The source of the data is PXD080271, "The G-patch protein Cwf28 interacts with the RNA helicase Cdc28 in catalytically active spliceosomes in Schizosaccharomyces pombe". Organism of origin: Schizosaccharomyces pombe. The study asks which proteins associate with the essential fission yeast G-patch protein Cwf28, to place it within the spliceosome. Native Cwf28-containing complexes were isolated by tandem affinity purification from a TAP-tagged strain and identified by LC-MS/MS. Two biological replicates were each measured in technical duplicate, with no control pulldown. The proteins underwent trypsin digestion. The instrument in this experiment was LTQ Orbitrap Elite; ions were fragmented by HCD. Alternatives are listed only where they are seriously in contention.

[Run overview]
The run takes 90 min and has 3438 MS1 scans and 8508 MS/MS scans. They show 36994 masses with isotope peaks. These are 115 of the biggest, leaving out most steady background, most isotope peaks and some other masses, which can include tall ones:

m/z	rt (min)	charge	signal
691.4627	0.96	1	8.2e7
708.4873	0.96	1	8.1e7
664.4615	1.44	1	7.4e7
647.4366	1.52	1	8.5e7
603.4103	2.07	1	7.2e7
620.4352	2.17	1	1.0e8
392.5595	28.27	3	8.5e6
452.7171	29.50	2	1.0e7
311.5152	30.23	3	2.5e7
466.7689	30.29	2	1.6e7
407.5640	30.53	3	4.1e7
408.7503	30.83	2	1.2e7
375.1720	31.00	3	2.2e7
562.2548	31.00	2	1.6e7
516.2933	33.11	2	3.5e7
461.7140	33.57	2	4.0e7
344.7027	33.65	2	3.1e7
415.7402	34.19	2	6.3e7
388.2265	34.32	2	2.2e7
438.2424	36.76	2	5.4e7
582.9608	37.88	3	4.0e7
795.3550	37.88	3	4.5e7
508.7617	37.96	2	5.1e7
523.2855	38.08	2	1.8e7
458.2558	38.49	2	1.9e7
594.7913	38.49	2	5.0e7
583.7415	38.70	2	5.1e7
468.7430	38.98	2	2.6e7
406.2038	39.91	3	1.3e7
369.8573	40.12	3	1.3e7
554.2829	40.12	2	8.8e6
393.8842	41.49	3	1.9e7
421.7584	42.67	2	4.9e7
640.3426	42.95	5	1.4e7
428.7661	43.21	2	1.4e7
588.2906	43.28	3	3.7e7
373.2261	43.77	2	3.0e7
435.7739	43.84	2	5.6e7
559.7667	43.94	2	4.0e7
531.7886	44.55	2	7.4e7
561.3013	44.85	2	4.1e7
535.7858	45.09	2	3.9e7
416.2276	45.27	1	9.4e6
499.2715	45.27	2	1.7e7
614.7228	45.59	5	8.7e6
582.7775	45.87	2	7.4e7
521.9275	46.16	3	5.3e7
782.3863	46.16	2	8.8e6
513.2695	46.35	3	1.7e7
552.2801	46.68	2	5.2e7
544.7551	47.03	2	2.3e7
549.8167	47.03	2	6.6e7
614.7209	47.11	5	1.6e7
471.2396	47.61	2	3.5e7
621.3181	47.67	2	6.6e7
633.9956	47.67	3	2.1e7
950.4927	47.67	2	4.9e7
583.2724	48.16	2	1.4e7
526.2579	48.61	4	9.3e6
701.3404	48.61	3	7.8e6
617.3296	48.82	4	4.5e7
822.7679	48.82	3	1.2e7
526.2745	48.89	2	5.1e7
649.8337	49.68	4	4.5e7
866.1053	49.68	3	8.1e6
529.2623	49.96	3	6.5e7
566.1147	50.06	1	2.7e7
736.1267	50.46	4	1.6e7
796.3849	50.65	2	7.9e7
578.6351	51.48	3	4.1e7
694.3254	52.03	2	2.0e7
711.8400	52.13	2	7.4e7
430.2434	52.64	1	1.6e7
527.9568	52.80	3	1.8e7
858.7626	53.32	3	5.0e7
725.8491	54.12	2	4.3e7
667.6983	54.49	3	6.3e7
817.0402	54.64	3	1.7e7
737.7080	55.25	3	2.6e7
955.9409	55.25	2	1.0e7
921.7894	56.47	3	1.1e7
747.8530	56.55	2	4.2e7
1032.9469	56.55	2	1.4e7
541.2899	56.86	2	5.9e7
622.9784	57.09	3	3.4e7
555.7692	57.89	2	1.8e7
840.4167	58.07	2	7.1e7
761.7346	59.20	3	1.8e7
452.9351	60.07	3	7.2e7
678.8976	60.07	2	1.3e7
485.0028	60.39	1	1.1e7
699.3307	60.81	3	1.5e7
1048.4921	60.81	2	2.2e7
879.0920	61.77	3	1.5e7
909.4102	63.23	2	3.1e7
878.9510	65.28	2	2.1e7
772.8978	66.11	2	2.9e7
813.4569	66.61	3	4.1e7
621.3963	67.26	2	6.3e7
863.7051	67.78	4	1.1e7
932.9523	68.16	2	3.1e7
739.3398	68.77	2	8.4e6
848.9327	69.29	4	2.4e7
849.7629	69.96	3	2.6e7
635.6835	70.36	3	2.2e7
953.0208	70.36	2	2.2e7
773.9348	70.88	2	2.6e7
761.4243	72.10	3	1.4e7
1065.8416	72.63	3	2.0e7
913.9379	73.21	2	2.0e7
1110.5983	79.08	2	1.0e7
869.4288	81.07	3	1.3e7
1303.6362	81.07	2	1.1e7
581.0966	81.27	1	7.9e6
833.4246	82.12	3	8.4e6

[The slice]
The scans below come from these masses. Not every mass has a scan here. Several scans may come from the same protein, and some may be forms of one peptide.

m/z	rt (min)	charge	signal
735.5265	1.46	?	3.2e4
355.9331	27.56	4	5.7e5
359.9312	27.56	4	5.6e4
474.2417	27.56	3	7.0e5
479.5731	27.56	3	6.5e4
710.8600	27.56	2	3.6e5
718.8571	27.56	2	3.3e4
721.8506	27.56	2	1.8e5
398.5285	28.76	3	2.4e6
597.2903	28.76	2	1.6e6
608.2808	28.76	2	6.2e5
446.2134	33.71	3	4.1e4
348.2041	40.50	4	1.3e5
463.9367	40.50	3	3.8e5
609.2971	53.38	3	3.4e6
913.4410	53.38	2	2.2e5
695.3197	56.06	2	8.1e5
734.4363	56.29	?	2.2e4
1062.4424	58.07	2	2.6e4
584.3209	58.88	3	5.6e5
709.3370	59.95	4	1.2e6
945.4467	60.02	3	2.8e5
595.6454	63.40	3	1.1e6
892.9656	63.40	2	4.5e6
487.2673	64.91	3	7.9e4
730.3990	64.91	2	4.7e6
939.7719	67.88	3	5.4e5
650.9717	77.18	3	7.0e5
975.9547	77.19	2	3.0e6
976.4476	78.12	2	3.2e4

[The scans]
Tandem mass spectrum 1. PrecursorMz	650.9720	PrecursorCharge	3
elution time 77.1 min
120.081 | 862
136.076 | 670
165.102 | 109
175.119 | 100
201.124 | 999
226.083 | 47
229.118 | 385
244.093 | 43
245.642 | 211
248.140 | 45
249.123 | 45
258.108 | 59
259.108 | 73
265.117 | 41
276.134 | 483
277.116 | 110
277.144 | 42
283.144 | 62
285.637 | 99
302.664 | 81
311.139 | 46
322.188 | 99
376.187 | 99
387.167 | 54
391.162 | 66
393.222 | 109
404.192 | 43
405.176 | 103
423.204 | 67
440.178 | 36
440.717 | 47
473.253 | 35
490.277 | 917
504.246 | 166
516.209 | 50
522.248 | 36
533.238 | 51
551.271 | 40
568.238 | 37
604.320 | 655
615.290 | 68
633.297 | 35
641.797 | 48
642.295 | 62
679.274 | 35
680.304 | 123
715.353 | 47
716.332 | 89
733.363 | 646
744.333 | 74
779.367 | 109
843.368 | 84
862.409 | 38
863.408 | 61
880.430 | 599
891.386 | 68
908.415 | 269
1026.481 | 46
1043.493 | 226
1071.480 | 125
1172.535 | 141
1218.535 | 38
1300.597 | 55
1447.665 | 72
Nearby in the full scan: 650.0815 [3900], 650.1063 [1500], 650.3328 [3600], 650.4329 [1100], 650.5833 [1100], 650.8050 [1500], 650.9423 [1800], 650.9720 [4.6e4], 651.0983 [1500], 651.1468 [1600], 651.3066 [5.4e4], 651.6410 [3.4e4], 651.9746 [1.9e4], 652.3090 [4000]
Candidates, best first:
1. DIFQFQEYFENPAFR (99%)
From: Elongator complex protein 3 (elp3, O14023)
Fragment matches: 175.119: y1; 322.188: y2; 393.222: y3; 490.277: y4; 245.642: y4(2+); 604.320: y5; 302.664: y5(2+); 733.363: y6; 880.430: y7; 440.717: y7(2+); 1043.493: y8; 522.248: y8(2+); 1172.535: y9; 1300.597: y10; 1447.665: y11; 229.118: b2; 376.187: b3; 504.246: b4; 779.367: b6; 908.415: b7; 1071.480: b8; 1218.535: b9; 473.253: y4-NH3; 715.353: y6-H2O; 716.332: y6-NH3; 863.408: y7-NH3; 641.797: y10-H2O(2+); 633.297: b5-H2O; 891.386: b7-NH3; 201.124: a2; 226.083: int(EN-H2O); 244.093: int(EN); 248.140: int(FQ-CO); 249.123: int(FE-CO); 258.108: int(QE); 259.108: int(FE-H2O); 276.134: int(FQ); 277.116: int(FE); 283.144: int(YF-CO); 311.139: int(YF); 387.167: int(FQE-H2O); 391.162: int(FEN); 404.192: int(QFQ); 405.176: int(FQE); 423.204: int(FQF); 440.178: int(EYF); 533.238: int(QFQE); 568.238: int(FQEY); 120.081: immonium F; 136.076: immonium Y; 642.295: y10-H2O(2+) isotope

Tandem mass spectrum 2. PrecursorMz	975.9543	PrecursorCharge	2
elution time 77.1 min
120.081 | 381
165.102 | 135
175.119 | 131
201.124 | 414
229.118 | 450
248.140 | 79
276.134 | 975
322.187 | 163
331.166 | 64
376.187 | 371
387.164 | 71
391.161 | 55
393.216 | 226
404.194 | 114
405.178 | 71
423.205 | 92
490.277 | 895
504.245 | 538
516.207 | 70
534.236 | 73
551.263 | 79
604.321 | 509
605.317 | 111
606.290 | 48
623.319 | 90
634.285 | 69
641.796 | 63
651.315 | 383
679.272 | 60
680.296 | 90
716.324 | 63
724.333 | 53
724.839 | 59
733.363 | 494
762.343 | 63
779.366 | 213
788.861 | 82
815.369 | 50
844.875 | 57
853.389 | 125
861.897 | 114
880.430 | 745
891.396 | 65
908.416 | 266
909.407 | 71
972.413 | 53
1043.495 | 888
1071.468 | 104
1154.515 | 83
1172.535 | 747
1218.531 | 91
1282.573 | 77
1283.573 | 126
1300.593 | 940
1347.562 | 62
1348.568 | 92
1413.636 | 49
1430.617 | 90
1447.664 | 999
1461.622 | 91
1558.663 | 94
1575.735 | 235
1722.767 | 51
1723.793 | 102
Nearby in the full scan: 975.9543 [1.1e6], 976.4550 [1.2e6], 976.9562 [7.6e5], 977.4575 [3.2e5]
The same neutral mass as scan 1, at another charge and at about the same time. The peaks in common include scan 1's y4, y5, y6, y7, y8, y9, y10 and y11.
Candidates, best first:
1. DIFQFQEYFENPAFR (99%)
From: Elongator complex protein 3 (elp3, O14023)
Fragment matches: 175.119: y1; 322.187: y2; 490.277: y4; 604.321: y5; 733.363: y6; 880.430: y7; 1043.495: y8; 1172.535: y9; 1300.593: y10; 1447.664: y11; 724.333: y11(2+); 1575.735: y12; 861.897: y13(2+); 229.118: b2; 376.187: b3; 504.245: b4; 651.315: b5; 779.366: b6; 908.416: b7; 1071.468: b8; 1461.622: b11; 1154.515: y9-H2O; 1282.573: y10-H2O; 1283.573: y10-NH3; 641.796: y10-H2O(2+); 853.389: y13-NH3(2+); 634.285: b5-NH3; 762.343: b6-NH3; 891.396: b7-NH3; 201.124: a2; 623.319: a5; 248.140: int(FQ-CO); 276.134: int(FQ); 387.164: int(FQE-H2O); 391.161: int(FEN); 404.194: int(QFQ); 405.178: int(FQE); 423.205: int(FQF); 551.263: int(FQFQ); 120.081: immonium F; 724.839: y11(2+) isotope

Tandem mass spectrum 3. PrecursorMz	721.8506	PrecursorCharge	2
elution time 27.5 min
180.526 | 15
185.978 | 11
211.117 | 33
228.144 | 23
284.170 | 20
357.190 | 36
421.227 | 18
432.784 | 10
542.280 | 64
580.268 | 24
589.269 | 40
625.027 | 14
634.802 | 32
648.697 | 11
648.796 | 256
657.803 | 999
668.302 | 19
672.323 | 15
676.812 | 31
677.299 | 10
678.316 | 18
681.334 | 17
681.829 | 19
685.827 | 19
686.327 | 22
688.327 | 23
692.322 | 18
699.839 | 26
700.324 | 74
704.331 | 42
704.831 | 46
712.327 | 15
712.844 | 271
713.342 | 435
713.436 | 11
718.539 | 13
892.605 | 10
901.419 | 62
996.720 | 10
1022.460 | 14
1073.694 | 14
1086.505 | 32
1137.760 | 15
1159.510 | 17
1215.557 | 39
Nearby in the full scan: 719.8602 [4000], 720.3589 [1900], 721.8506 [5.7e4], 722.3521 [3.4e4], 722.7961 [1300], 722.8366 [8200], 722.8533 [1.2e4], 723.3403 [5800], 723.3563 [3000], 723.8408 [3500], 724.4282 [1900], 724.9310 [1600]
Candidates, best first: no confident match

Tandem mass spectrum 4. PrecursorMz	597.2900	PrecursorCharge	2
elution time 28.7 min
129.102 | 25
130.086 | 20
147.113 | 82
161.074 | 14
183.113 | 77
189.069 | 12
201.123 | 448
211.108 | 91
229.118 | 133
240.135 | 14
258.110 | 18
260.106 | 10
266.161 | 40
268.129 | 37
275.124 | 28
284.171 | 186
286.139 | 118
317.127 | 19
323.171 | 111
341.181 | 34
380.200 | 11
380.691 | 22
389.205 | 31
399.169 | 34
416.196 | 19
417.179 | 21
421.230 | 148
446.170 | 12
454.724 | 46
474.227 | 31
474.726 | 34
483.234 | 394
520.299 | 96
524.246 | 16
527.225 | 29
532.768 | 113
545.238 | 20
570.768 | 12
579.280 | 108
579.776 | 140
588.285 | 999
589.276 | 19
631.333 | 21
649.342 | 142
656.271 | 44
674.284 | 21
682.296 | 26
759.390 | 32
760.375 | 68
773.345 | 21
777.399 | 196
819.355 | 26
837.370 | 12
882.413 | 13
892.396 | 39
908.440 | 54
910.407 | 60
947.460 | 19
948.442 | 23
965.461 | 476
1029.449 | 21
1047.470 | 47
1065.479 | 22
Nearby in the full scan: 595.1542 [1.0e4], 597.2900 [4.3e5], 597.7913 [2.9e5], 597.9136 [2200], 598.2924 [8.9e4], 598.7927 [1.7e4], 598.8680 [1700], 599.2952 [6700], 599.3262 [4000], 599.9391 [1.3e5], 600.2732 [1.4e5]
Candidates, best first:
1. EVGMQEVHHK (99%)
From: Elongator complex protein 3 (elp3, O14023)
Fragment matches: 147.113: y1; 284.171: y2; 421.230: y3; 520.299: y4; 649.342: y5; 777.399: y6; 389.205: y6(2+); 908.440: y7; 454.724: y7(2+); 965.461: y8; 483.234: y8(2+); 532.768: y9(2+); 229.118: b2; 286.139: b3; 417.179: b4; 545.238: b5; 674.284: b6; 773.345: b7; 910.407: b8; 1047.470: b9; 129.102: y1-H2O; 130.086: y1-NH3; 266.161: y2-H2O; 631.333: y5-H2O; 759.390: y6-H2O; 760.375: y6-NH3; 380.200: y6-H2O(2+); 380.691: y6-NH3(2+); 948.442: y8-NH3; 474.227: y8-H2O(2+); 474.726: y8-NH3(2+); 211.108: b2-H2O; 268.129: b3-H2O; 399.169: b4-H2O; 527.225: b5-H2O; 656.271: b6-H2O; 892.396: b8-H2O; 1029.449: b9-H2O; 201.123: a2; 882.413: a8; 588.285: precursor-H2O(2+); 161.074: int(GM-CO); 189.069: int(GM); 258.110: int(QE); 260.106: int(MQ); 275.124: int(HH); 317.127: int(GMQ); 416.196: int(VGMQ); 446.170: int(GMQE)

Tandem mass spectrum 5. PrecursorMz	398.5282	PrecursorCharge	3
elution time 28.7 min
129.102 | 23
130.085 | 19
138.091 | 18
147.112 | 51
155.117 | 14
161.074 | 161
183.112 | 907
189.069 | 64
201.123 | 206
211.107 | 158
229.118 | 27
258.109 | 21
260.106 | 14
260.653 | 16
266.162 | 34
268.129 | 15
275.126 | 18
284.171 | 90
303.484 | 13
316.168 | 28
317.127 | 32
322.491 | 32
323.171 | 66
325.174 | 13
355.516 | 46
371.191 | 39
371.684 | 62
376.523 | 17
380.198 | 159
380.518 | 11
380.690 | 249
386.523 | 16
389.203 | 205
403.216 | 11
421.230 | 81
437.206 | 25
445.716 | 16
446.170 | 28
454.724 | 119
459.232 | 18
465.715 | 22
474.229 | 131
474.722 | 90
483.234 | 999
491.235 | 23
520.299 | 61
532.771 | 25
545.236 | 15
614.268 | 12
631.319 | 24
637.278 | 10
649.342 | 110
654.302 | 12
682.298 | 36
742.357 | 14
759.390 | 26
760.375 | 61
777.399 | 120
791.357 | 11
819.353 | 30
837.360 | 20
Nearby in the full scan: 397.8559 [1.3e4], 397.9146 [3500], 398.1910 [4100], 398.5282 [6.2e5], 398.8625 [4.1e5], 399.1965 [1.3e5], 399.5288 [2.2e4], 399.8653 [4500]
Same neutral mass as scan 4, at another charge and at about the same time. Shared peaks include that scan's y3, y4, y5, y6, y6(2+), y7(2+), y8(2+) and y9(2+).
Candidates, best first:
1. EVGMQEVHHK (99%)
From: Elongator complex protein 3 (elp3, O14023)
Fragment matches: 147.112: y1; 284.171: y2; 421.230: y3; 520.299: y4; 260.653: y4(2+); 649.342: y5; 325.174: y5(2+); 777.399: y6; 389.203: y6(2+); 454.724: y7(2+); 303.484: y7(3+); 483.234: y8(2+); 322.491: y8(3+); 532.771: y9(2+); 355.516: y9(3+); 229.118: b2; 545.236: b5; 129.102: y1-H2O; 130.085: y1-NH3; 266.162: y2-H2O; 316.168: y5-H2O(2+); 759.390: y6-H2O; 760.375: y6-NH3; 380.198: y6-H2O(2+); 380.690: y6-NH3(2+); 445.716: y7-H2O(2+); 474.229: y8-H2O(2+); 474.722: y8-NH3(2+); 211.107: b2-H2O; 268.129: b3-H2O; 201.123: a2; 161.074: int(GM-CO); 189.069: int(GM); 258.109: int(QE); 260.106: int(MQ); 275.126: int(HH); 317.127: int(GMQ); 446.170: int(GMQE)

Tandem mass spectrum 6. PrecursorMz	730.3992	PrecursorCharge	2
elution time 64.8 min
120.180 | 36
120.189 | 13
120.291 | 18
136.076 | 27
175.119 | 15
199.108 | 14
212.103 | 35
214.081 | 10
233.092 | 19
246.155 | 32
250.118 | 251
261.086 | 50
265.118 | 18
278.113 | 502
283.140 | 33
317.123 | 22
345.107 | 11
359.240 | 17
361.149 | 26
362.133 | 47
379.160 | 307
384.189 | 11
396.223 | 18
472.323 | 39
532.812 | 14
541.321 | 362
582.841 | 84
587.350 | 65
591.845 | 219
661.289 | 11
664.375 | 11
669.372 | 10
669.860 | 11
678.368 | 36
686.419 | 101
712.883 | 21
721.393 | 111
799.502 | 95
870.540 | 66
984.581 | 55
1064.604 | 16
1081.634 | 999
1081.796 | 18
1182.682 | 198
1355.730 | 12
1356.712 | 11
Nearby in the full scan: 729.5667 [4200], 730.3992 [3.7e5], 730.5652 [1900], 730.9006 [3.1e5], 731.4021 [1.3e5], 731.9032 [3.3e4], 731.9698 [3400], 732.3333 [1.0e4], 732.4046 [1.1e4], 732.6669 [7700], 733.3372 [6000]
Candidates, best first:
1. NYTPNALVDLIAR (99%)
From: Elongator complex protein 3 (elp3, O14023)
Fragment matches: 175.119: y1; 246.155: y2; 359.240: y3; 472.323: y4; 587.350: y5; 686.419: y6; 799.502: y7; 870.540: y8; 984.581: y9; 1081.634: y10; 541.321: y10(2+); 1182.682: y11; 591.845: y11(2+); 278.113: b2; 379.160: b3; 661.289: b6; 1064.604: y10-NH3; 532.812: y10-NH3(2+); 582.841: y11-H2O(2+); 664.375: y12-H2O(2+); 261.086: b2-NH3; 361.149: b3-H2O; 362.133: b3-NH3; 250.118: a2; 721.393: precursor-H2O(2+); 199.108: int(TP); 212.103: int(PN); 265.118: int(YT); 283.140: int(PNA); 384.189: int(TPNA); 396.223: int(PNAL); 136.076: immonium Y

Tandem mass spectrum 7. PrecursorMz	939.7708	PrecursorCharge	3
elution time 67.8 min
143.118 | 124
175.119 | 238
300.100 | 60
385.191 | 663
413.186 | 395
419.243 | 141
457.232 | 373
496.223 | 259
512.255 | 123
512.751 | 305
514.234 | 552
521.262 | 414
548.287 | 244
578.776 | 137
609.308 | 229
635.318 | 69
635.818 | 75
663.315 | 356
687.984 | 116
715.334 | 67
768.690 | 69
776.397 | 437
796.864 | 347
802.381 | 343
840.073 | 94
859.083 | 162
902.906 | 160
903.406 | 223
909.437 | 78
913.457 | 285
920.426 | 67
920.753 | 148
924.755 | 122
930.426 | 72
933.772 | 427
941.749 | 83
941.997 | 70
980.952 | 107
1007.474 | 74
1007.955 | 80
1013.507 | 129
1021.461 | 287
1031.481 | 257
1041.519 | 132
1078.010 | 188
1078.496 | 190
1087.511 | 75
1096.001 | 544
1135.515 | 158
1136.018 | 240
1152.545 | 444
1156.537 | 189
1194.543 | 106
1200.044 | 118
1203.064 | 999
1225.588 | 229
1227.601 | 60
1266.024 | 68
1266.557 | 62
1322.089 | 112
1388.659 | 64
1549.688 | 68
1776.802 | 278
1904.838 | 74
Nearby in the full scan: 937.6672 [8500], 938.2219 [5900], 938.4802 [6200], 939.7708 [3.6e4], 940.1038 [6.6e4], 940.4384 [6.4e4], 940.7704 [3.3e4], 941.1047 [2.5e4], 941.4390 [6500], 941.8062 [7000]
Candidates, best first:
1. C[Pyro-carbamidomethyl]VGITIETRPDYC[Carbamidomethyl]LDQHLDEMLR (70%)
From: Elongator complex protein 3 (elp3, O14023), if the peptide is right
Fragment matches: 175.119: y1; 419.243: y3; 548.287: y4; 663.315: y5; 776.397: y6; 913.457: y7; 457.232: y7(2+); 1041.519: y8; 521.262: y8(2+); 1156.537: y9; 578.776: y9(2+); 635.318: y10(2+); 715.334: y11(2+); 796.864: y12(2+); 902.906: y14(2+); 980.952: y15(2+); 1031.481: y16(2+); 1096.001: y17(2+); 1152.545: y18(2+); 1203.064: y19(2+); 840.073: y20(3+); 859.083: y21(3+); 300.100: b3; 413.186: b4; 514.234: b5; 1013.507: b9; 1225.588: b11; 1388.659: b12; 1776.802: b15; 1904.838: b16; 1021.461: b17(2+); 1078.010: b18(2+); 1135.515: b19(2+); 1200.044: b20(2+); 1322.089: b22(2+); 512.255: y8-H2O(2+); 512.751: y8-NH3(2+); 1194.543: y19-NH3(2+); 496.223: b5-H2O; 609.308: b6-H2O; 385.191: a4; 933.772: precursor-H2O(3+); 635.818: y10(2+) isotope; 903.406: y14(2+) isotope; 1136.018: b19(2+) isotope

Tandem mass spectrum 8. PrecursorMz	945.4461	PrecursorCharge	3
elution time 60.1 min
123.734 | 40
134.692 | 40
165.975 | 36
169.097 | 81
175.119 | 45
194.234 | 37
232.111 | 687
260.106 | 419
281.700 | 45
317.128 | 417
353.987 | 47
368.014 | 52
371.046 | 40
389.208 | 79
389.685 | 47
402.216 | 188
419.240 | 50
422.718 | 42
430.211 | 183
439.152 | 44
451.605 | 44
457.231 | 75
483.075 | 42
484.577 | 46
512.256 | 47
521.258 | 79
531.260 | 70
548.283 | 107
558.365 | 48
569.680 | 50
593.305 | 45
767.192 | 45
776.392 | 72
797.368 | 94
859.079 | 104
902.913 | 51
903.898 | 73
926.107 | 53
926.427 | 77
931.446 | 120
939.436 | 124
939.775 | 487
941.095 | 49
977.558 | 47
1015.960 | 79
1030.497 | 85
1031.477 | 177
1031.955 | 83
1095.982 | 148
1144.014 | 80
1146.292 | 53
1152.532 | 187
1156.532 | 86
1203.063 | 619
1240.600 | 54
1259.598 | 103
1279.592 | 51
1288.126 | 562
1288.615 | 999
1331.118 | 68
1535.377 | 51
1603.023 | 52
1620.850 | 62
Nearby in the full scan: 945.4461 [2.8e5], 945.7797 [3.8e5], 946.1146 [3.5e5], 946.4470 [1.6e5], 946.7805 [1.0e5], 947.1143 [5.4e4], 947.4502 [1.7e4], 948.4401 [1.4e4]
Candidates, best first:
1. C[Carbamidomethyl]VGITIETRPDYC[Carbamidomethyl]LDQHLDEMLR (99%)
From: Elongator complex protein 3 (elp3, O14023)
Fragment matches: 175.119: y1; 419.240: y3; 548.283: y4; 776.392: y6; 457.231: y7(2+); 521.258: y8(2+); 1156.532: y9; 902.913: y14(2+); 1031.477: y16(2+); 1095.982: y17(2+); 1152.532: y18(2+); 1203.063: y19(2+); 1259.598: y20(2+); 1288.126: y21(2+); 859.079: y21(3+); 260.106: b2; 317.128: b3; 430.211: b4; 531.260: b5; 1144.014: b19(2+); 402.216: y3-NH3; 512.256: y8-H2O(2+); 1279.592: y21-NH3(2+); 232.111: a2; 939.436: precursor-H2O(3+); 939.775: precursor-NH3(3+)

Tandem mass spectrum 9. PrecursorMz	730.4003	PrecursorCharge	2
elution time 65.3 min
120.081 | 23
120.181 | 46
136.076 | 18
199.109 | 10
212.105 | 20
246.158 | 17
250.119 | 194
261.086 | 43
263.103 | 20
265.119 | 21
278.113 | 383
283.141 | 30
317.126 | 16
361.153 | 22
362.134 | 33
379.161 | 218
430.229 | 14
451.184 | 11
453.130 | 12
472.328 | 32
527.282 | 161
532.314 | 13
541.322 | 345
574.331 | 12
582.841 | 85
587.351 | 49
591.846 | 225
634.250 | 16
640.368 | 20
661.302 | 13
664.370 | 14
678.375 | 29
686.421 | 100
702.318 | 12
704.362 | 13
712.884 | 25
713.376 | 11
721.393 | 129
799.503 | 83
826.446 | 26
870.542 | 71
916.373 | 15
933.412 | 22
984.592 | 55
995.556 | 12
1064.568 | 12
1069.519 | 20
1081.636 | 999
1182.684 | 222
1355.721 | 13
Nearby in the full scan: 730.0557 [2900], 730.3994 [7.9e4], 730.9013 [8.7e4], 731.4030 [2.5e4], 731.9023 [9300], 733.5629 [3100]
The same precursor as scan 6 and at about the same time. Recurring here: scan 6's y6, y7, y8, y9, y10, y10(2+), y11 and y11(2+).
Candidates, best first:
1. NYTPNALVDLIAR (99%)
From: Elongator complex protein 3 (elp3, O14023)
Fragment matches: 246.158: y2; 472.328: y4; 587.351: y5; 686.421: y6; 799.503: y7; 870.542: y8; 984.592: y9; 1081.636: y10; 541.322: y10(2+); 1182.684: y11; 591.846: y11(2+); 278.113: b2; 379.161: b3; 532.314: y10-H2O(2+); 582.841: y11-H2O(2+); 664.370: y12-H2O(2+); 261.086: b2-NH3; 361.153: b3-H2O; 362.134: b3-NH3; 250.119: a2; 721.393: precursor-H2O(2+); 199.109: int(TP); 212.105: int(PN); 265.119: int(YT); 283.141: int(PNA); 136.076: immonium Y

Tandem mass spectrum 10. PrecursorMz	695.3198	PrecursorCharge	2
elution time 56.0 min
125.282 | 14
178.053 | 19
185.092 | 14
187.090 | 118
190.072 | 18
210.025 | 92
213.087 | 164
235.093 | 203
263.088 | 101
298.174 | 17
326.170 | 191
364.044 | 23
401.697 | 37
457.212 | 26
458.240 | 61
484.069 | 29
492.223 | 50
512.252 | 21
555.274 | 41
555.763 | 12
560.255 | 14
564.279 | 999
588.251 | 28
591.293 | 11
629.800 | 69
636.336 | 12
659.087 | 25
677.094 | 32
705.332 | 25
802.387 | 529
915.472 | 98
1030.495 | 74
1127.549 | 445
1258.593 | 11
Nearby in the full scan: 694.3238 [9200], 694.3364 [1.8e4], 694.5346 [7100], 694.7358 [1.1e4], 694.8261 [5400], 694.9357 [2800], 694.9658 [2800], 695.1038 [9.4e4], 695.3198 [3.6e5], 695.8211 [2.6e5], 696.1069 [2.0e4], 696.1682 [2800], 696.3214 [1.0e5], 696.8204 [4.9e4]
Candidates, best first:
1. MMPDLPNVGMER (99%)
From: Elongator complex protein 3 (elp3, O14023)
Fragment matches: 492.223: y4; 591.293: y5; 705.332: y6; 802.387: y7; 401.697: y7(2+); 915.472: y8; 458.240: y8(2+); 1030.495: y9; 1127.549: y10; 564.279: y10(2+); 1258.593: y11; 629.800: y11(2+); 263.088: b2; 588.251: b5; 555.274: y10-H2O(2+); 555.763: y10-NH3(2+); 235.093: a2; 560.255: a5; 185.092: int(PD-CO); 213.087: int(PD); 326.170: int(PDL); 457.212: int(MPDL); 636.336: int(PDLPNV)

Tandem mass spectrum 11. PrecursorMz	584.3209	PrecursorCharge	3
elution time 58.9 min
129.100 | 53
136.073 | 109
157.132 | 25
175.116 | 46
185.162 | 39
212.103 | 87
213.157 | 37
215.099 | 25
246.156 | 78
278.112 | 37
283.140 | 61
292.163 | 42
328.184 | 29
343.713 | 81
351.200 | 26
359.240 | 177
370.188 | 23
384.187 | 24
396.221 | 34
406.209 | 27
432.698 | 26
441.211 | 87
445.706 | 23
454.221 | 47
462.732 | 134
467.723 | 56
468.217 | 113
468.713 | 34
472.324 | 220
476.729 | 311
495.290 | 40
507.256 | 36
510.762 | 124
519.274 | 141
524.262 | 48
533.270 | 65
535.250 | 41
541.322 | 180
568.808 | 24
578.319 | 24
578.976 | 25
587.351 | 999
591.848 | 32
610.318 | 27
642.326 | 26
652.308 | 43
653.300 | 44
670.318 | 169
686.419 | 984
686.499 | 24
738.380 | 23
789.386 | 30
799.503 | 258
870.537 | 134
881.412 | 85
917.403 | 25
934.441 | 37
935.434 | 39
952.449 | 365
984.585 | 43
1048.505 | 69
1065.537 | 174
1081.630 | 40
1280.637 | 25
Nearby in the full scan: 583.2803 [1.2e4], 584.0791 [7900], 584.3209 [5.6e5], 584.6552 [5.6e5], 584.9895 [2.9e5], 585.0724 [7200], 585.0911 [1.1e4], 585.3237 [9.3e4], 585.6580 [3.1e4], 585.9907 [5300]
Relative to scan 9, this peptide measures about 291.15 Da heavier. Shared peaks include scan 9's y5, y6, y7, y8, y9, y10, y10(2+) and y11(2+). Shifted by that mass: scan 9's b3 to 670.318 (b5 here).
Candidates, best first:
1. YKNYTPNALVDLIAR (99%)
From: Elongator complex protein 3 (elp3, O14023)
Fragment matches: 175.116: y1; 246.156: y2; 359.240: y3; 472.324: y4; 587.351: y5; 686.419: y6; 343.713: y6(2+); 799.503: y7; 870.537: y8; 984.585: y9; 1081.630: y10; 541.322: y10(2+); 591.848: y11(2+); 292.163: b2; 406.209: b3; 670.318: b5; 384.187: b6(2+); 881.412: b7; 441.211: b7(2+); 952.449: b8; 476.729: b8(2+); 1065.537: b9; 533.270: b9(2+); 652.308: b5-H2O; 653.300: b5-NH3; 432.698: b7-NH3(2+); 934.441: b8-H2O; 935.434: b8-NH3; 467.723: b8-H2O(2+); 468.217: b8-NH3(2+); 1048.505: b9-NH3; 524.262: b9-H2O(2+); 642.326: a5; 578.319: precursor-H2O(3+); 212.103: int(PN); 278.112: int(NY); 283.140: int(PNA); 328.184: int(LVD); 396.221: int(PNAL); 495.290: int(PNALV); 507.256: int(KNYT); 610.318: int(PNALVD); 136.073: immonium Y

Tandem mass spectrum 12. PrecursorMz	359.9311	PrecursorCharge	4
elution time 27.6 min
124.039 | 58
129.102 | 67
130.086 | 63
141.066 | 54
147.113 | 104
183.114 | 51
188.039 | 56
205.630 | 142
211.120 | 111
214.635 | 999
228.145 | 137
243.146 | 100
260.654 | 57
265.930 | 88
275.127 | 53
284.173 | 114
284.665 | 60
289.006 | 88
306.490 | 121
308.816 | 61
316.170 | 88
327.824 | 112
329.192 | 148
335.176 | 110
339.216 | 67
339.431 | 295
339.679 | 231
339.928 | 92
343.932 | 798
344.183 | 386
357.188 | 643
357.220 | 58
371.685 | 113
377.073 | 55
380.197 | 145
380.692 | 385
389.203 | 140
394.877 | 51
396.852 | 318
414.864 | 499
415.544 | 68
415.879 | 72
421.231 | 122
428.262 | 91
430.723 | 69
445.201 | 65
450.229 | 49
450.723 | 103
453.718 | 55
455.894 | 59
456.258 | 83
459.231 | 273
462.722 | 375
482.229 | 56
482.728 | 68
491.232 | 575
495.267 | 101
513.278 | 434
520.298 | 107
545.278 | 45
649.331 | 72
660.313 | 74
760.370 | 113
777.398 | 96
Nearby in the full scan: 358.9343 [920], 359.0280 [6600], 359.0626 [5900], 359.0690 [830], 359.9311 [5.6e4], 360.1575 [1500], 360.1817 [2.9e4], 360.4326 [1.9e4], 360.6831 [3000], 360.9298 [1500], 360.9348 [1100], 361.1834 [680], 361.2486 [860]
Relative to scan 4, this peptide measures about 243.13 Da heavier. The peaks in common include that scan's y1, y2, y3, y4, y6 and y6(2+). Shifted by that mass: that scan's b4 to 660.313 (b6 here).
Candidates, best first:
1. AREVGM[Oxidation]QEVHHK (99%)
From: Elongator complex protein 3 (elp3, O14023)
Fragment matches: 147.113: y1; 284.173: y2; 421.231: y3; 211.120: y3(2+); 520.298: y4; 260.654: y4(2+); 777.398: y6; 389.203: y6(2+); 462.722: y7(2+); 308.816: y7(3+); 491.232: y8(2+); 327.824: y8(3+); 455.894: y11(3+); 228.145: b2; 357.188: b3; 456.258: b4; 513.278: b5; 660.313: b6; 129.102: y1-H2O; 130.086: y1-NH3; 316.170: y5-H2O(2+); 760.370: y6-NH3; 380.197: y6-H2O(2+); 380.692: y6-NH3(2+); 430.723: y7-CH4SO(2+); 453.718: y7-H2O(2+); 459.231: y8-CH4SO(2+); 482.229: y8-H2O(2+); 495.267: b5-H2O; 329.192: a3; 428.262: a4; 343.932: precursor-CH4SO(4+); 275.127: int(HH); 344.183: precursor-CH4SO(4+) isotope

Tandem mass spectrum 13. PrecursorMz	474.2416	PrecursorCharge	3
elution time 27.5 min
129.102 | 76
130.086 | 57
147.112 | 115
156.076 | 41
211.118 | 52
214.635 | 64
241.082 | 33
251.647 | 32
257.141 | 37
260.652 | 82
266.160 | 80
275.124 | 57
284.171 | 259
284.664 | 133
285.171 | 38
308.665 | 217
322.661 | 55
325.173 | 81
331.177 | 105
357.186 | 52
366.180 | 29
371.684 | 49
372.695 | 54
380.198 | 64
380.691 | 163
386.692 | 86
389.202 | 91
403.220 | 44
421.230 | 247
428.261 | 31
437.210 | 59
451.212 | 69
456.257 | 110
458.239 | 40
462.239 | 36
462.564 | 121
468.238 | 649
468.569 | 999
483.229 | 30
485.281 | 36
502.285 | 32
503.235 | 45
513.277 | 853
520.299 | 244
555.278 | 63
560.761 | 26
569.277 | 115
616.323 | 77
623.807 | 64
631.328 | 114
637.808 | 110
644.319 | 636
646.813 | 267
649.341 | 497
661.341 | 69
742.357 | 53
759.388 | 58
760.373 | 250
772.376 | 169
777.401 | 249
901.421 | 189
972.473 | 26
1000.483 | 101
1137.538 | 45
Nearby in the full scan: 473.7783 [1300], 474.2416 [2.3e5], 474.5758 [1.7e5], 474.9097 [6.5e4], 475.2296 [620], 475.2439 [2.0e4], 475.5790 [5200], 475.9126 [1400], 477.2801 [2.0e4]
Relative to scan 12, the neutral mass is about 15.99 Da lighter. Recurring here: scan 12's y1, y2, y3, y3(2+), y4, y4(2+), y6 and y6(2+). Moved by the same mass, divided by the ion's charge: that scan's b6 to 644.319, y8(2+) to 483.229.
Candidates, best first:
1. AREVGMQEVHHK (99%)
From: Elongator complex protein 3 (elp3, O14023)
Fragment matches: 147.112: y1; 284.171: y2; 421.230: y3; 211.118: y3(2+); 520.299: y4; 260.652: y4(2+); 649.341: y5; 325.173: y5(2+); 777.401: y6; 389.202: y6(2+); 483.229: y8(2+); 357.186: b3; 456.257: b4; 513.277: b5; 257.141: b5(2+); 644.319: b6; 322.661: b6(2+); 772.376: b7; 386.692: b7(2+); 901.421: b8; 451.212: b8(2+); 1000.483: b9; 1137.538: b10; 569.277: b10(2+); 637.808: b11(2+); 129.102: y1-H2O; 130.086: y1-NH3; 266.160: y2-H2O; 403.220: y3-H2O; 502.285: y4-H2O; 631.328: y5-H2O; 759.388: y6-H2O; 760.373: y6-NH3; 380.198: y6-H2O(2+); 380.691: y6-NH3(2+); 560.761: b10-NH3(2+); 428.261: a4; 485.281: a5; 616.323: a6; 468.238: precursor-H2O(3+); 468.569: precursor-NH3(3+); 275.124: int(HH); 503.235: int(EVHH)

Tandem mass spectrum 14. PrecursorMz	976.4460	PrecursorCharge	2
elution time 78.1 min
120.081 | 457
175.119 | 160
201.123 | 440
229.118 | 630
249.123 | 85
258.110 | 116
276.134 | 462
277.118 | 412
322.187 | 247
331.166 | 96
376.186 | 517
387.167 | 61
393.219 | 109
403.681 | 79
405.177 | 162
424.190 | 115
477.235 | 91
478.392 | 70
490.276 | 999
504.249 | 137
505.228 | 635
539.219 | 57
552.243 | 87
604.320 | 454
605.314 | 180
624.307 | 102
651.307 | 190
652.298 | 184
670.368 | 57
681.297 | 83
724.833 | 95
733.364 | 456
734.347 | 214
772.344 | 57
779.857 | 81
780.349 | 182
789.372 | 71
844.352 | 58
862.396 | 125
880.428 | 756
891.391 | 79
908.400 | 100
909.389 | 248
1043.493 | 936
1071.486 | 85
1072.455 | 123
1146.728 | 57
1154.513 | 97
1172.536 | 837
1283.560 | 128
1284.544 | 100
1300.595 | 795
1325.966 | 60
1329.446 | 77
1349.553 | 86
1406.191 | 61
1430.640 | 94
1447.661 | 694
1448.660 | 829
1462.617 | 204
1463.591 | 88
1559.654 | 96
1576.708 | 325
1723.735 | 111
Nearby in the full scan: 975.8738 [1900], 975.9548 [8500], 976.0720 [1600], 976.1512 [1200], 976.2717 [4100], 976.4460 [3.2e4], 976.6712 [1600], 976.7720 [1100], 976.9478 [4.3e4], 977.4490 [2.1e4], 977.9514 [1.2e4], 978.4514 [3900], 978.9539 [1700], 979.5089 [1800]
Against scan 1, this peptide measures about 0.98 Da heavier. Recurring here: that scan's y4, y5, y6, y7, y8, y9, y10 and y11. Shifted by that mass: scan 1's b4 to 505.228, b6 to 780.349, b7 to 909.389, b8 to 1072.455.
Candidates, best first:
1. DIFQ[Deamidated]FQEYFENPAFR (99%)
From: Elongator complex protein 3 (elp3, O14023)
Fragment matches: 175.119: y1; 322.187: y2; 393.219: y3; 490.276: y4; 604.320: y5; 733.364: y6; 880.428: y7; 1043.493: y8; 1172.536: y9; 1300.595: y10; 1447.661: y11; 1576.708: y12; 862.396: y13(2+); 229.118: b2; 376.186: b3; 505.228: b4; 652.298: b5; 780.349: b6; 909.389: b7; 1072.455: b8; 1462.617: b11; 1559.654: b12; 1154.513: y9-H2O; 1283.560: y10-NH3; 1430.640: y11-NH3; 779.857: y12-H2O(2+); 891.391: b7-H2O; 201.123: a2; 477.235: a4; 249.123: int(FQ[Deamidated]-CO); 258.110: int(QE); 276.134: int(FQ); 277.118: int(FQ[Deamidated]); 405.177: int(Q[Deamidated]FQ); 552.243: int(FQ[Deamidated]FQ); 120.081: immonium F; 1448.660: y11 isotope

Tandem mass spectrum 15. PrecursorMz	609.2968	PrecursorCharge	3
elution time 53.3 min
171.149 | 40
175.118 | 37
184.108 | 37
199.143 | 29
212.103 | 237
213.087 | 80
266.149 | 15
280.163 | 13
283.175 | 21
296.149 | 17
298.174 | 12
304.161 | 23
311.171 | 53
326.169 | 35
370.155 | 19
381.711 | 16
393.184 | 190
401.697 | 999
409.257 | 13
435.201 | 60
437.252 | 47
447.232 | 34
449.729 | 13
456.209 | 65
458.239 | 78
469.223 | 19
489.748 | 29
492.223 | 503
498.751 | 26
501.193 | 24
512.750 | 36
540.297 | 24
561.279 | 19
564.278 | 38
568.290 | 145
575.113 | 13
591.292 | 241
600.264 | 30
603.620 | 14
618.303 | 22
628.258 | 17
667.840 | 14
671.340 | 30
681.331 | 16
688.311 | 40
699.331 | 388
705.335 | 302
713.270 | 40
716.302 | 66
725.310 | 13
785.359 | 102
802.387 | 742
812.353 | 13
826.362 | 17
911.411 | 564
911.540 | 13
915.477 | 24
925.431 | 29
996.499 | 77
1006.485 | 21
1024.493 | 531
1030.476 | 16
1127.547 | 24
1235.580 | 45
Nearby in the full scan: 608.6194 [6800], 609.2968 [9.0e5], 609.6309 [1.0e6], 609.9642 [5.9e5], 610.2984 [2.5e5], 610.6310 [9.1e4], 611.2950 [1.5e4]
Compared with scan 10, this peptide measures about 436.24 Da heavier. The peaks in common include that scan's y5, y6, y7, y7(2+), y8, y8(2+), y10 and y10(2+). Moved by the same mass: that scan's b2 to 699.331 (b6 here), b5 to 1024.493 (b9 here).
Candidates, best first:
1. VVTHMMPDLPNVGMER (99%)
From: Elongator complex protein 3 (elp3, O14023)
Fragment matches: 175.118: y1; 304.161: y2; 435.201: y3; 492.223: y4; 591.292: y5; 296.149: y5(2+); 705.335: y6; 802.387: y7; 401.697: y7(2+); 915.477: y8; 458.239: y8(2+); 1127.547: y10; 564.278: y10(2+); 199.143: b2; 437.252: b4; 568.290: b5; 699.331: b6; 911.411: b8; 456.209: b8(2+); 1024.493: b9; 512.750: b9(2+); 561.279: b10(2+); 1235.580: b11; 618.303: b11(2+); 688.311: y6-NH3; 785.359: y7-NH3; 393.184: y7-NH3(2+); 449.729: y8-NH3(2+); 1006.485: b9-H2O; 171.149: a2; 409.257: a4; 540.297: a5; 671.340: a6; 996.499: a9; 603.620: precursor-NH3(3+); 184.108: int(PN-CO); 212.103: int(PN); 213.087: int(PD); 311.171: int(PNV); 326.169: int(PDL); 370.155: int(THM); 469.223: int(VTHM); 501.193: int(THMM)

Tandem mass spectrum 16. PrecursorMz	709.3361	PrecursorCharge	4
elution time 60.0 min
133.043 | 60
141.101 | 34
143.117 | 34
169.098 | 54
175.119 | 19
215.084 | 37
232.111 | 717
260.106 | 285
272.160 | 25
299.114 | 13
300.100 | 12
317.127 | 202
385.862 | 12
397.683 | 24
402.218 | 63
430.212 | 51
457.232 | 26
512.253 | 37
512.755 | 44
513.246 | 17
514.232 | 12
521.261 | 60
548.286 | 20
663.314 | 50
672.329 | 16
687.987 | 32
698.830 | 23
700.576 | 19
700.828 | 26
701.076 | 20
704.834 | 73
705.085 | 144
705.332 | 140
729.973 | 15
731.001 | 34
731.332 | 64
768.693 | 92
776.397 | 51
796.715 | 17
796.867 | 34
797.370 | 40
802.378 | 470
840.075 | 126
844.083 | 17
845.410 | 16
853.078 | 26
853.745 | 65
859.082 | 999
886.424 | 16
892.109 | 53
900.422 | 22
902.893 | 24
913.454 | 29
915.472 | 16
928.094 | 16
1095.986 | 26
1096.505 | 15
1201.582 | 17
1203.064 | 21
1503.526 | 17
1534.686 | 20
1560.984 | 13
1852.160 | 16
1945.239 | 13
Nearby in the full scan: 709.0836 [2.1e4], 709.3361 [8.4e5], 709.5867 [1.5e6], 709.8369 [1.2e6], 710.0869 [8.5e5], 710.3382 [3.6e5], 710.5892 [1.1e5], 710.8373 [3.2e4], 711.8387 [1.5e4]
The same neutral mass as scan 8, at another charge and at about the same time. Recurring here: that scan's b4, y1, y4, y6, y7(2+), y8(2+), y19(2+) and y21(3+).
Candidates, best first:
1. C[Carbamidomethyl]VGITIETRPDYC[Carbamidomethyl]LDQHLDEMLR (99%)
From: Elongator complex protein 3 (elp3, O14023)
Fragment matches: 175.119: y1; 548.286: y4; 663.314: y5; 776.397: y6; 913.454: y7; 457.232: y7(2+); 521.261: y8(2+); 796.867: y12(2+); 687.987: y16(3+); 731.001: y17(3+); 768.693: y18(3+); 1203.064: y19(2+); 802.378: y19(3+); 840.075: y20(3+); 859.082: y21(3+); 892.109: y22(3+); 260.106: b2; 317.127: b3; 430.212: b4; 402.218: y3-NH3; 512.253: y8-H2O(2+); 299.114: b3-H2O; 513.246: b5-H2O; 133.043: a1; 232.111: a2; 704.834: precursor-H2O(4+); 705.085: precursor-NH3(4+); 272.160: int(GIT); 512.755: y8-H2O(2+) isotope; 705.332: precursor-NH3(4+) isotope; 731.332: y17(3+) isotope; 797.370: y12(2+) isotope

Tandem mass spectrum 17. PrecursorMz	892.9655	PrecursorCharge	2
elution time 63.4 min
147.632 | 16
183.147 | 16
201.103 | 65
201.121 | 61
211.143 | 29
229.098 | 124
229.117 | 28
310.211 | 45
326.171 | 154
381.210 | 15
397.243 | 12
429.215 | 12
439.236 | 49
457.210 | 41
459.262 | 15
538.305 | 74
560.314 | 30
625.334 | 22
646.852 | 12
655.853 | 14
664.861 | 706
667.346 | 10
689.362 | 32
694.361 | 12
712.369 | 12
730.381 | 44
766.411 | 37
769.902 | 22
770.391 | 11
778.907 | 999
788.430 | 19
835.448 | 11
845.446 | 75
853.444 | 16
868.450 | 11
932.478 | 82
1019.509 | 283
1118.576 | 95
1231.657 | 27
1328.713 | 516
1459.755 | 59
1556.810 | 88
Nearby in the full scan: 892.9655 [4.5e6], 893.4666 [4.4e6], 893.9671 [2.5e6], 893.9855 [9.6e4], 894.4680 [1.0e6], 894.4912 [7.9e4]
Candidates, best first:
1. DIPMPLVSSGVETGNLR (99%)
From: Elongator complex protein 3 (elp3, O14023)
Fragment matches: 459.262: y4; 560.314: y5; 689.362: y6; 788.430: y7; 845.446: y8; 932.478: y9; 1019.509: y10; 1118.576: y11; 1231.657: y12; 1328.713: y13; 664.861: y13(2+); 1459.755: y14; 730.381: y14(2+); 1556.810: y15; 778.907: y15(2+); 835.448: y16(2+); 229.117: b2; 326.171: b3; 457.210: b4; 667.346: b6; 766.411: b7; 853.444: b8; 655.853: y13-H2O(2+); 769.902: y15-H2O(2+); 770.391: y15-NH3(2+); 201.121: a2; 429.215: a4; 183.147: int(IP-CO); 201.103: int(PM-CO); 211.143: int(IP); 229.098: int(PM); 310.211: int(PLV); 397.243: int(PLVS); 439.236: int(IPMP); 538.305: int(PMPLV); 625.334: int(PMPLVS)

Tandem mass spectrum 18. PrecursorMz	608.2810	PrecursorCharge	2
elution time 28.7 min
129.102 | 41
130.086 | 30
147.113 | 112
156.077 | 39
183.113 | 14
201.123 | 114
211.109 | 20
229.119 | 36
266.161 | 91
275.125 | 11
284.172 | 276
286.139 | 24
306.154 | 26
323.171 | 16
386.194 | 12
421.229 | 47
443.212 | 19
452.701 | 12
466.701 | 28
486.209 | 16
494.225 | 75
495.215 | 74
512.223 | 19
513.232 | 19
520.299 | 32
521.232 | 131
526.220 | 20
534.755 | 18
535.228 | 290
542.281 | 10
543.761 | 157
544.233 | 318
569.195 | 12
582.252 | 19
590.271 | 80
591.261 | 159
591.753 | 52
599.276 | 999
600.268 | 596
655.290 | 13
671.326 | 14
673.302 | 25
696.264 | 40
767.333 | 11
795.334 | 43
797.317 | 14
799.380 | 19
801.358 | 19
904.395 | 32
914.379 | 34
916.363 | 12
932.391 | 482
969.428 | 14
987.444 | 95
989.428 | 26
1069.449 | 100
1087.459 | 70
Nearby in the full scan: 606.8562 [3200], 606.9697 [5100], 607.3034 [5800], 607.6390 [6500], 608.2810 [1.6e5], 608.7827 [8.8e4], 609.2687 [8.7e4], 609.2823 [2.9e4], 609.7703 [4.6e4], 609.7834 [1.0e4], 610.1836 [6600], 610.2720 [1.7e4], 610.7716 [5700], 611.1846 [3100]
Relative to scan 4, the neutral mass is about 21.98 Da heavier. Shared peaks include scan 4's b2, b3, y1, y2, y3 and y4. Moved by the same mass: scan 4's b6 to 696.264, b7 to 795.334, b8 to 932.391, b9 to 1069.449, y5 to 671.326.
Candidates, best first:
1. EVGMQEVHHK plus a sodium ion in place of a proton (+21.982 Da), site not determined (90%)
From: Elongator complex protein 3 (elp3, O14023)
Fragment matches: 147.113: y1; 284.172: y2; 421.229: y3; 520.299: y4; 671.326: y5; 799.380: y6; 987.444: y8; 494.225: y8(2+); 543.761: y9(2+); 229.119: b2; 286.139: b3; 696.264: b6; 795.334: b7; 932.391: b8; 466.701: b8(2+); 1069.449: b9; 535.228: b9(2+); 129.102: y1-H2O; 130.086: y1-NH3; 266.161: y2-H2O; 969.428: y8-H2O; 534.755: y9-H2O(2+); 211.109: b2-H2O; 914.379: b8-H2O; 526.220: b9-H2O(2+); 201.123: a2; 767.333: a7; 904.395: a8; 599.276: precursor-H2O(2+); 275.125: int(HH)

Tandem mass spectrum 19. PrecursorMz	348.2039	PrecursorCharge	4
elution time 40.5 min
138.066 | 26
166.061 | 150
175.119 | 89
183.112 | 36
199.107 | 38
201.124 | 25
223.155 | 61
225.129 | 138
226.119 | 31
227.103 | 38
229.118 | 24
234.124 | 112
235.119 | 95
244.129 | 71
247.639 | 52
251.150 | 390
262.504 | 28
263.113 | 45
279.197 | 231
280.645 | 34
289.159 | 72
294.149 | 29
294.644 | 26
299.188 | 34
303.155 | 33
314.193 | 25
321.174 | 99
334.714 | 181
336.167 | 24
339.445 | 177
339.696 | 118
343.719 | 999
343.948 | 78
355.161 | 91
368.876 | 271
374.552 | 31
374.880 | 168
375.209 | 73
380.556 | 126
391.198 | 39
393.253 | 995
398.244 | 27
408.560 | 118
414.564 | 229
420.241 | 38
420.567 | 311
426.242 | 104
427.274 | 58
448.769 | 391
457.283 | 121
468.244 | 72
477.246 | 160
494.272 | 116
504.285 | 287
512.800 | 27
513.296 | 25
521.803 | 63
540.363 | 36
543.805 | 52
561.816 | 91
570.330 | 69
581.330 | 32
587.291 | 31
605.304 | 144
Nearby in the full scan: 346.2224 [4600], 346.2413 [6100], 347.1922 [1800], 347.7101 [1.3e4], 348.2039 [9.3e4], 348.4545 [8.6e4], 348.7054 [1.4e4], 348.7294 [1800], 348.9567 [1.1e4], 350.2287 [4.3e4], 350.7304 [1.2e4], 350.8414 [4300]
Candidates, best first:
1. IHPEQVELLRR (99%)
From: Elongator complex protein 3 (elp3, O14023)
Fragment matches: 175.119: y1; 279.197: y4(2+); 343.719: y5(2+); 393.253: y6(2+); 262.504: y6(3+); 457.283: y7(2+); 521.803: y8(2+); 570.330: y9(2+); 380.556: y9(3+); 426.242: y10(3+); 251.150: b2; 477.246: b4; 605.304: b5; 303.155: b5(2+); 314.193: y2-NH3; 427.274: y3-NH3; 540.363: y4-NH3; 334.714: y5-H2O(2+); 448.769: y7-NH3(2+); 512.800: y8-H2O(2+); 513.296: y8-NH3(2+); 561.816: y9-NH3(2+); 587.291: b5-H2O; 294.149: b5-H2O(2+); 294.644: b5-NH3(2+); 223.155: a2; 343.948: precursor-NH3(4+); 199.107: int(PE-CO); 201.124: int(VE-CO); 227.103: int(PE); 229.118: int(VE); 235.119: int(HP); 355.161: int(PEQ)

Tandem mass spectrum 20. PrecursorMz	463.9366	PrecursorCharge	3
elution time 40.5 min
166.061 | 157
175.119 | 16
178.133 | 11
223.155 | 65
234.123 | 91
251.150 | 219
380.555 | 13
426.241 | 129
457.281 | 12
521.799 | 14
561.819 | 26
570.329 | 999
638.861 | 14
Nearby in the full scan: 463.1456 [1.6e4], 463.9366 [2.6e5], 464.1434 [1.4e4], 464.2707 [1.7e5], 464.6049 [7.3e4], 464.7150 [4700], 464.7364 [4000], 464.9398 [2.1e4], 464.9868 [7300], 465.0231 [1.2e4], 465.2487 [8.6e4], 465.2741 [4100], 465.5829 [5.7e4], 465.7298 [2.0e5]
Same neutral mass as scan 19, at another charge and at about the same time. Shared peaks include scan 19's b2, y1, y7(2+), y8(2+), y9(2+), y9(3+) and y10(3+).
Candidates, best first:
1. IHPEQVELLRR (99%)
From: Elongator complex protein 3 (elp3, O14023)
Fragment matches: 175.119: y1; 457.281: y7(2+); 521.799: y8(2+); 570.329: y9(2+); 380.555: y9(3+); 638.861: y10(2+); 426.241: y10(3+); 251.150: b2; 561.819: y9-NH3(2+); 223.155: a2

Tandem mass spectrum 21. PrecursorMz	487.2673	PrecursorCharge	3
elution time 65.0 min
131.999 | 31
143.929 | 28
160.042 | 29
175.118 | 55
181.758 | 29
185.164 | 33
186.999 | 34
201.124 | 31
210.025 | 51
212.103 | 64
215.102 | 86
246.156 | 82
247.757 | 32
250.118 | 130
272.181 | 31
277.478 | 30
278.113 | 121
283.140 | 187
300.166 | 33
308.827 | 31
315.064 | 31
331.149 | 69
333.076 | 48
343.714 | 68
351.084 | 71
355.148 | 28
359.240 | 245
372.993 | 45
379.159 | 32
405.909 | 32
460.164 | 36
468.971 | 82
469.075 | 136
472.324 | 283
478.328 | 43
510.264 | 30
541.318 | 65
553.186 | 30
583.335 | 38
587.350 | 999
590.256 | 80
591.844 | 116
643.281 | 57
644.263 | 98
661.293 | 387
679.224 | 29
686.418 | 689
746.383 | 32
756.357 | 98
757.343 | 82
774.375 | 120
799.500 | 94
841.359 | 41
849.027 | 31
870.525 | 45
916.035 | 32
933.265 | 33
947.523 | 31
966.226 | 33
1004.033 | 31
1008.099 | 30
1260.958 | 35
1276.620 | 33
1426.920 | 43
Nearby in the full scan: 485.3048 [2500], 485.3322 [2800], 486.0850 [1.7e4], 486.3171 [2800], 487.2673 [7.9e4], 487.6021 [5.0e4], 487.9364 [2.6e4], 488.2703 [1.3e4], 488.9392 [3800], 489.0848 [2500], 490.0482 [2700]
Same neutral mass as scan 6, in a different charge state and at about the same time. Recurring here: that scan's y2, y3, y4, y5, y6, y7, y10(2+) and y11(2+).
Candidates, best first:
1. NYTPNALVDLIAR (99%)
From: Elongator complex protein 3 (elp3, O14023)
Fragment matches: 175.118: y1; 246.156: y2; 359.240: y3; 472.324: y4; 587.350: y5; 686.418: y6; 343.714: y6(2+); 799.500: y7; 541.318: y10(2+); 591.844: y11(2+); 278.113: b2; 379.159: b3; 590.256: b5; 661.293: b6; 774.375: b7; 583.335: y11-NH3(2+); 643.281: b6-H2O; 644.263: b6-NH3; 757.343: b7-NH3; 250.118: a2; 746.383: a7; 212.103: int(PN); 215.102: int(VD); 283.140: int(PNA)

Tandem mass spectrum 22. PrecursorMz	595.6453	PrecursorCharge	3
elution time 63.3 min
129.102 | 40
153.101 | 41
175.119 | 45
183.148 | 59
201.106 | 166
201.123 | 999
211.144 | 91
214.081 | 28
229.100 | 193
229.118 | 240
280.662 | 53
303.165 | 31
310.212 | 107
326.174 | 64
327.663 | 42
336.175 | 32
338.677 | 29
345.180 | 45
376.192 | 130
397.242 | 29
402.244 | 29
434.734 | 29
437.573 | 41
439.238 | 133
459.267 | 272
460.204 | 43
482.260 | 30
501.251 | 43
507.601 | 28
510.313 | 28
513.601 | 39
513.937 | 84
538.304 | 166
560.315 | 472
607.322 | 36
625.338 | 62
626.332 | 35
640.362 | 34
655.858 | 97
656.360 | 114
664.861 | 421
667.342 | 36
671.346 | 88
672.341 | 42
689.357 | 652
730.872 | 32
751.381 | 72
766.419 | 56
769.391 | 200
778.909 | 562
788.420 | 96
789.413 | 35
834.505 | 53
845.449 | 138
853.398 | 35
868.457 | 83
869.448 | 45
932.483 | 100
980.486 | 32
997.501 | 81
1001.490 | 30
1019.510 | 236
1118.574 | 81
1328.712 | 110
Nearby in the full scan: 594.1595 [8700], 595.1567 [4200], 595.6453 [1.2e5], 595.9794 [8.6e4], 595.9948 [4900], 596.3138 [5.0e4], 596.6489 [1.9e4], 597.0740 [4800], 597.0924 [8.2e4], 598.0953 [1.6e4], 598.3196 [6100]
Same neutral mass as scan 17, in a different charge state and at about the same time. The peaks in common include scan 17's y7, y8, y9, y10, y11, y13, y13(2+) and y15(2+).
Candidates, best first:
1. DIPMPLVSSGVETGNLR (99%)
From: Elongator complex protein 3 (elp3, O14023)
Fragment matches: 175.119: y1; 402.244: y3; 459.267: y4; 560.315: y5; 280.662: y5(2+); 689.357: y6; 345.180: y6(2+); 788.420: y7; 845.449: y8; 932.483: y9; 1019.510: y10; 1118.574: y11; 1328.712: y13; 664.861: y13(2+); 778.909: y15(2+); 229.118: b2; 326.174: b3; 667.342: b6; 766.419: b7; 997.501: b10; 671.346: y6-H2O; 672.341: y6-NH3; 336.175: y6-H2O(2+); 1001.490: y10-H2O; 501.251: y10-H2O(2+); 607.322: y12-H2O(2+); 655.858: y13-H2O(2+); 201.123: a2; 183.148: int(IP-CO); 201.106: int(PM-CO); 211.144: int(IP); 229.100: int(PM); 310.212: int(PLV); 397.242: int(PLVS); 439.238: int(IPMP); 538.304: int(PMPLV); 625.338: int(PMPLVS); 656.360: y13-H2O(2+) isotope

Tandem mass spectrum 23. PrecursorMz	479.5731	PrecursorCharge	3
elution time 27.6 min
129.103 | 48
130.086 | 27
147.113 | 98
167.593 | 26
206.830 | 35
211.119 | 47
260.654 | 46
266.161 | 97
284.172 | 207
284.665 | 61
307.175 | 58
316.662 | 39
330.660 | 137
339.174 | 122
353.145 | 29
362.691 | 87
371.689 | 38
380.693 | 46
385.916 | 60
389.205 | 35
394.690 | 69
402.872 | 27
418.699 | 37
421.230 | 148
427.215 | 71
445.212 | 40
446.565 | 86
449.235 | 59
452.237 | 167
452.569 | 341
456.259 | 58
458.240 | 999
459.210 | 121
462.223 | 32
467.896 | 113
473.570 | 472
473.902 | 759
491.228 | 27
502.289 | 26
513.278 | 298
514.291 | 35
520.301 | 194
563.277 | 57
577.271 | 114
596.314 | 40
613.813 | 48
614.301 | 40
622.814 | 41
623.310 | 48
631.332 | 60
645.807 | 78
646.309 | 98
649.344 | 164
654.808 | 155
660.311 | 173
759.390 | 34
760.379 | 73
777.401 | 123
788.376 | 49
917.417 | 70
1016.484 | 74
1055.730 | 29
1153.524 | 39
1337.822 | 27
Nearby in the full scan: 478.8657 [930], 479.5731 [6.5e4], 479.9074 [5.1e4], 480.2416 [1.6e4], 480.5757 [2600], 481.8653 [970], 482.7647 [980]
The same neutral mass as scan 12, at another charge and at about the same time. Shared peaks include scan 12's y2, y3, y3(2+), y4, y4(2+), y6, y6(2+) and y8(2+).
Candidates, best first:
1. AREVGM[Oxidation]QEVHHK (99%)
From: Elongator complex protein 3 (elp3, O14023)
Fragment matches: 147.113: y1; 284.172: y2; 421.230: y3; 211.119: y3(2+); 520.301: y4; 260.654: y4(2+); 649.344: y5; 777.401: y6; 389.205: y6(2+); 491.228: y8(2+); 456.259: b4; 513.278: b5; 660.311: b6; 330.660: b6(2+); 788.376: b7; 394.690: b7(2+); 917.417: b8; 459.210: b8(2+); 1016.484: b9; 577.271: b10(2+); 645.807: b11(2+); 129.103: y1-H2O; 130.086: y1-NH3; 266.161: y2-H2O; 502.289: y4-H2O; 631.332: y5-H2O; 316.662: y5-NH3(2+); 759.390: y6-H2O; 760.379: y6-NH3; 380.693: y6-NH3(2+); 339.174: b3-H2O; 596.314: b6-CH4SO; 458.240: precursor-CH4SO(3+); 473.570: precursor-H2O(3+); 473.902: precursor-NH3(3+); 646.309: b11(2+) isotope

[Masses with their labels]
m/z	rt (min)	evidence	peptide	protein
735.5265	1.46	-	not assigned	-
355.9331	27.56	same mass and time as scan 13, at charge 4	AREVGMQEVHHK	elp3
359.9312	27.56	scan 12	AREVGM[Oxidation]QEVHHK	elp3
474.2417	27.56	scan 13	AREVGMQEVHHK	elp3
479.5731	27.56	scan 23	AREVGM[Oxidation]QEVHHK	elp3
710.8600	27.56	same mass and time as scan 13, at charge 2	AREVGMQEVHHK	elp3
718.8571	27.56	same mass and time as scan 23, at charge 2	AREVGM[Oxidation]QEVHHK	elp3
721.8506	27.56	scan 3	not assigned	-
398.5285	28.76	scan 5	EVGMQEVHHK	elp3
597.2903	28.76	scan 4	EVGMQEVHHK	elp3
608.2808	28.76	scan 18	EVGMQEVHHK, carrying a sodium ion in place of a proton (+21.982 Da) at an undetermined site	elp3
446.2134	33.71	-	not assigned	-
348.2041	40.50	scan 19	IHPEQVELLRR	elp3
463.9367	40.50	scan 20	IHPEQVELLRR	elp3
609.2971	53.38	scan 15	VVTHMMPDLPNVGMER	elp3
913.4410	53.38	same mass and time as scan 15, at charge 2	VVTHMMPDLPNVGMER	elp3
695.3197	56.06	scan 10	MMPDLPNVGMER	elp3
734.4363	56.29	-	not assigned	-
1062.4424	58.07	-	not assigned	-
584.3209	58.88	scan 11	YKNYTPNALVDLIAR	elp3
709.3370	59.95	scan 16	C[Carbamidomethyl]VGITIETRPDYC[Carbamidomethyl]LDQHLDEMLR	elp3
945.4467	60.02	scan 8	C[Carbamidomethyl]VGITIETRPDYC[Carbamidomethyl]LDQHLDEMLR	elp3
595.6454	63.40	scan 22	DIPMPLVSSGVETGNLR	elp3
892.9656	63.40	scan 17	DIPMPLVSSGVETGNLR	elp3
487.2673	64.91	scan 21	NYTPNALVDLIAR	elp3
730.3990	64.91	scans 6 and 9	NYTPNALVDLIAR	elp3
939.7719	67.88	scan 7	C[Pyro-carbamidomethyl]VGITIETRPDYC[Carbamidomethyl]LDQHLDEMLR (uncertain)	elp3, if the peptide is right
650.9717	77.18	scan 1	DIFQFQEYFENPAFR	elp3
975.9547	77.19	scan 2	DIFQFQEYFENPAFR	elp3
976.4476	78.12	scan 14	DIFQ[Deamidated]FQEYFENPAFR	elp3

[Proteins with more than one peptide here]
- Scans 1, 2, 4, 5, 6, 8, 9, 10, 11, 12, 13, 14, 15, 16, 17, 18, 19, 20, 21, 22 and 23: 10 peptides of Elongator complex protein 3 (elp3, O14023). These scans cover residues 212-234, 278-308, 334-348, 365-381 and 400-422 of its 544 residues. Scan 7 may belong here too.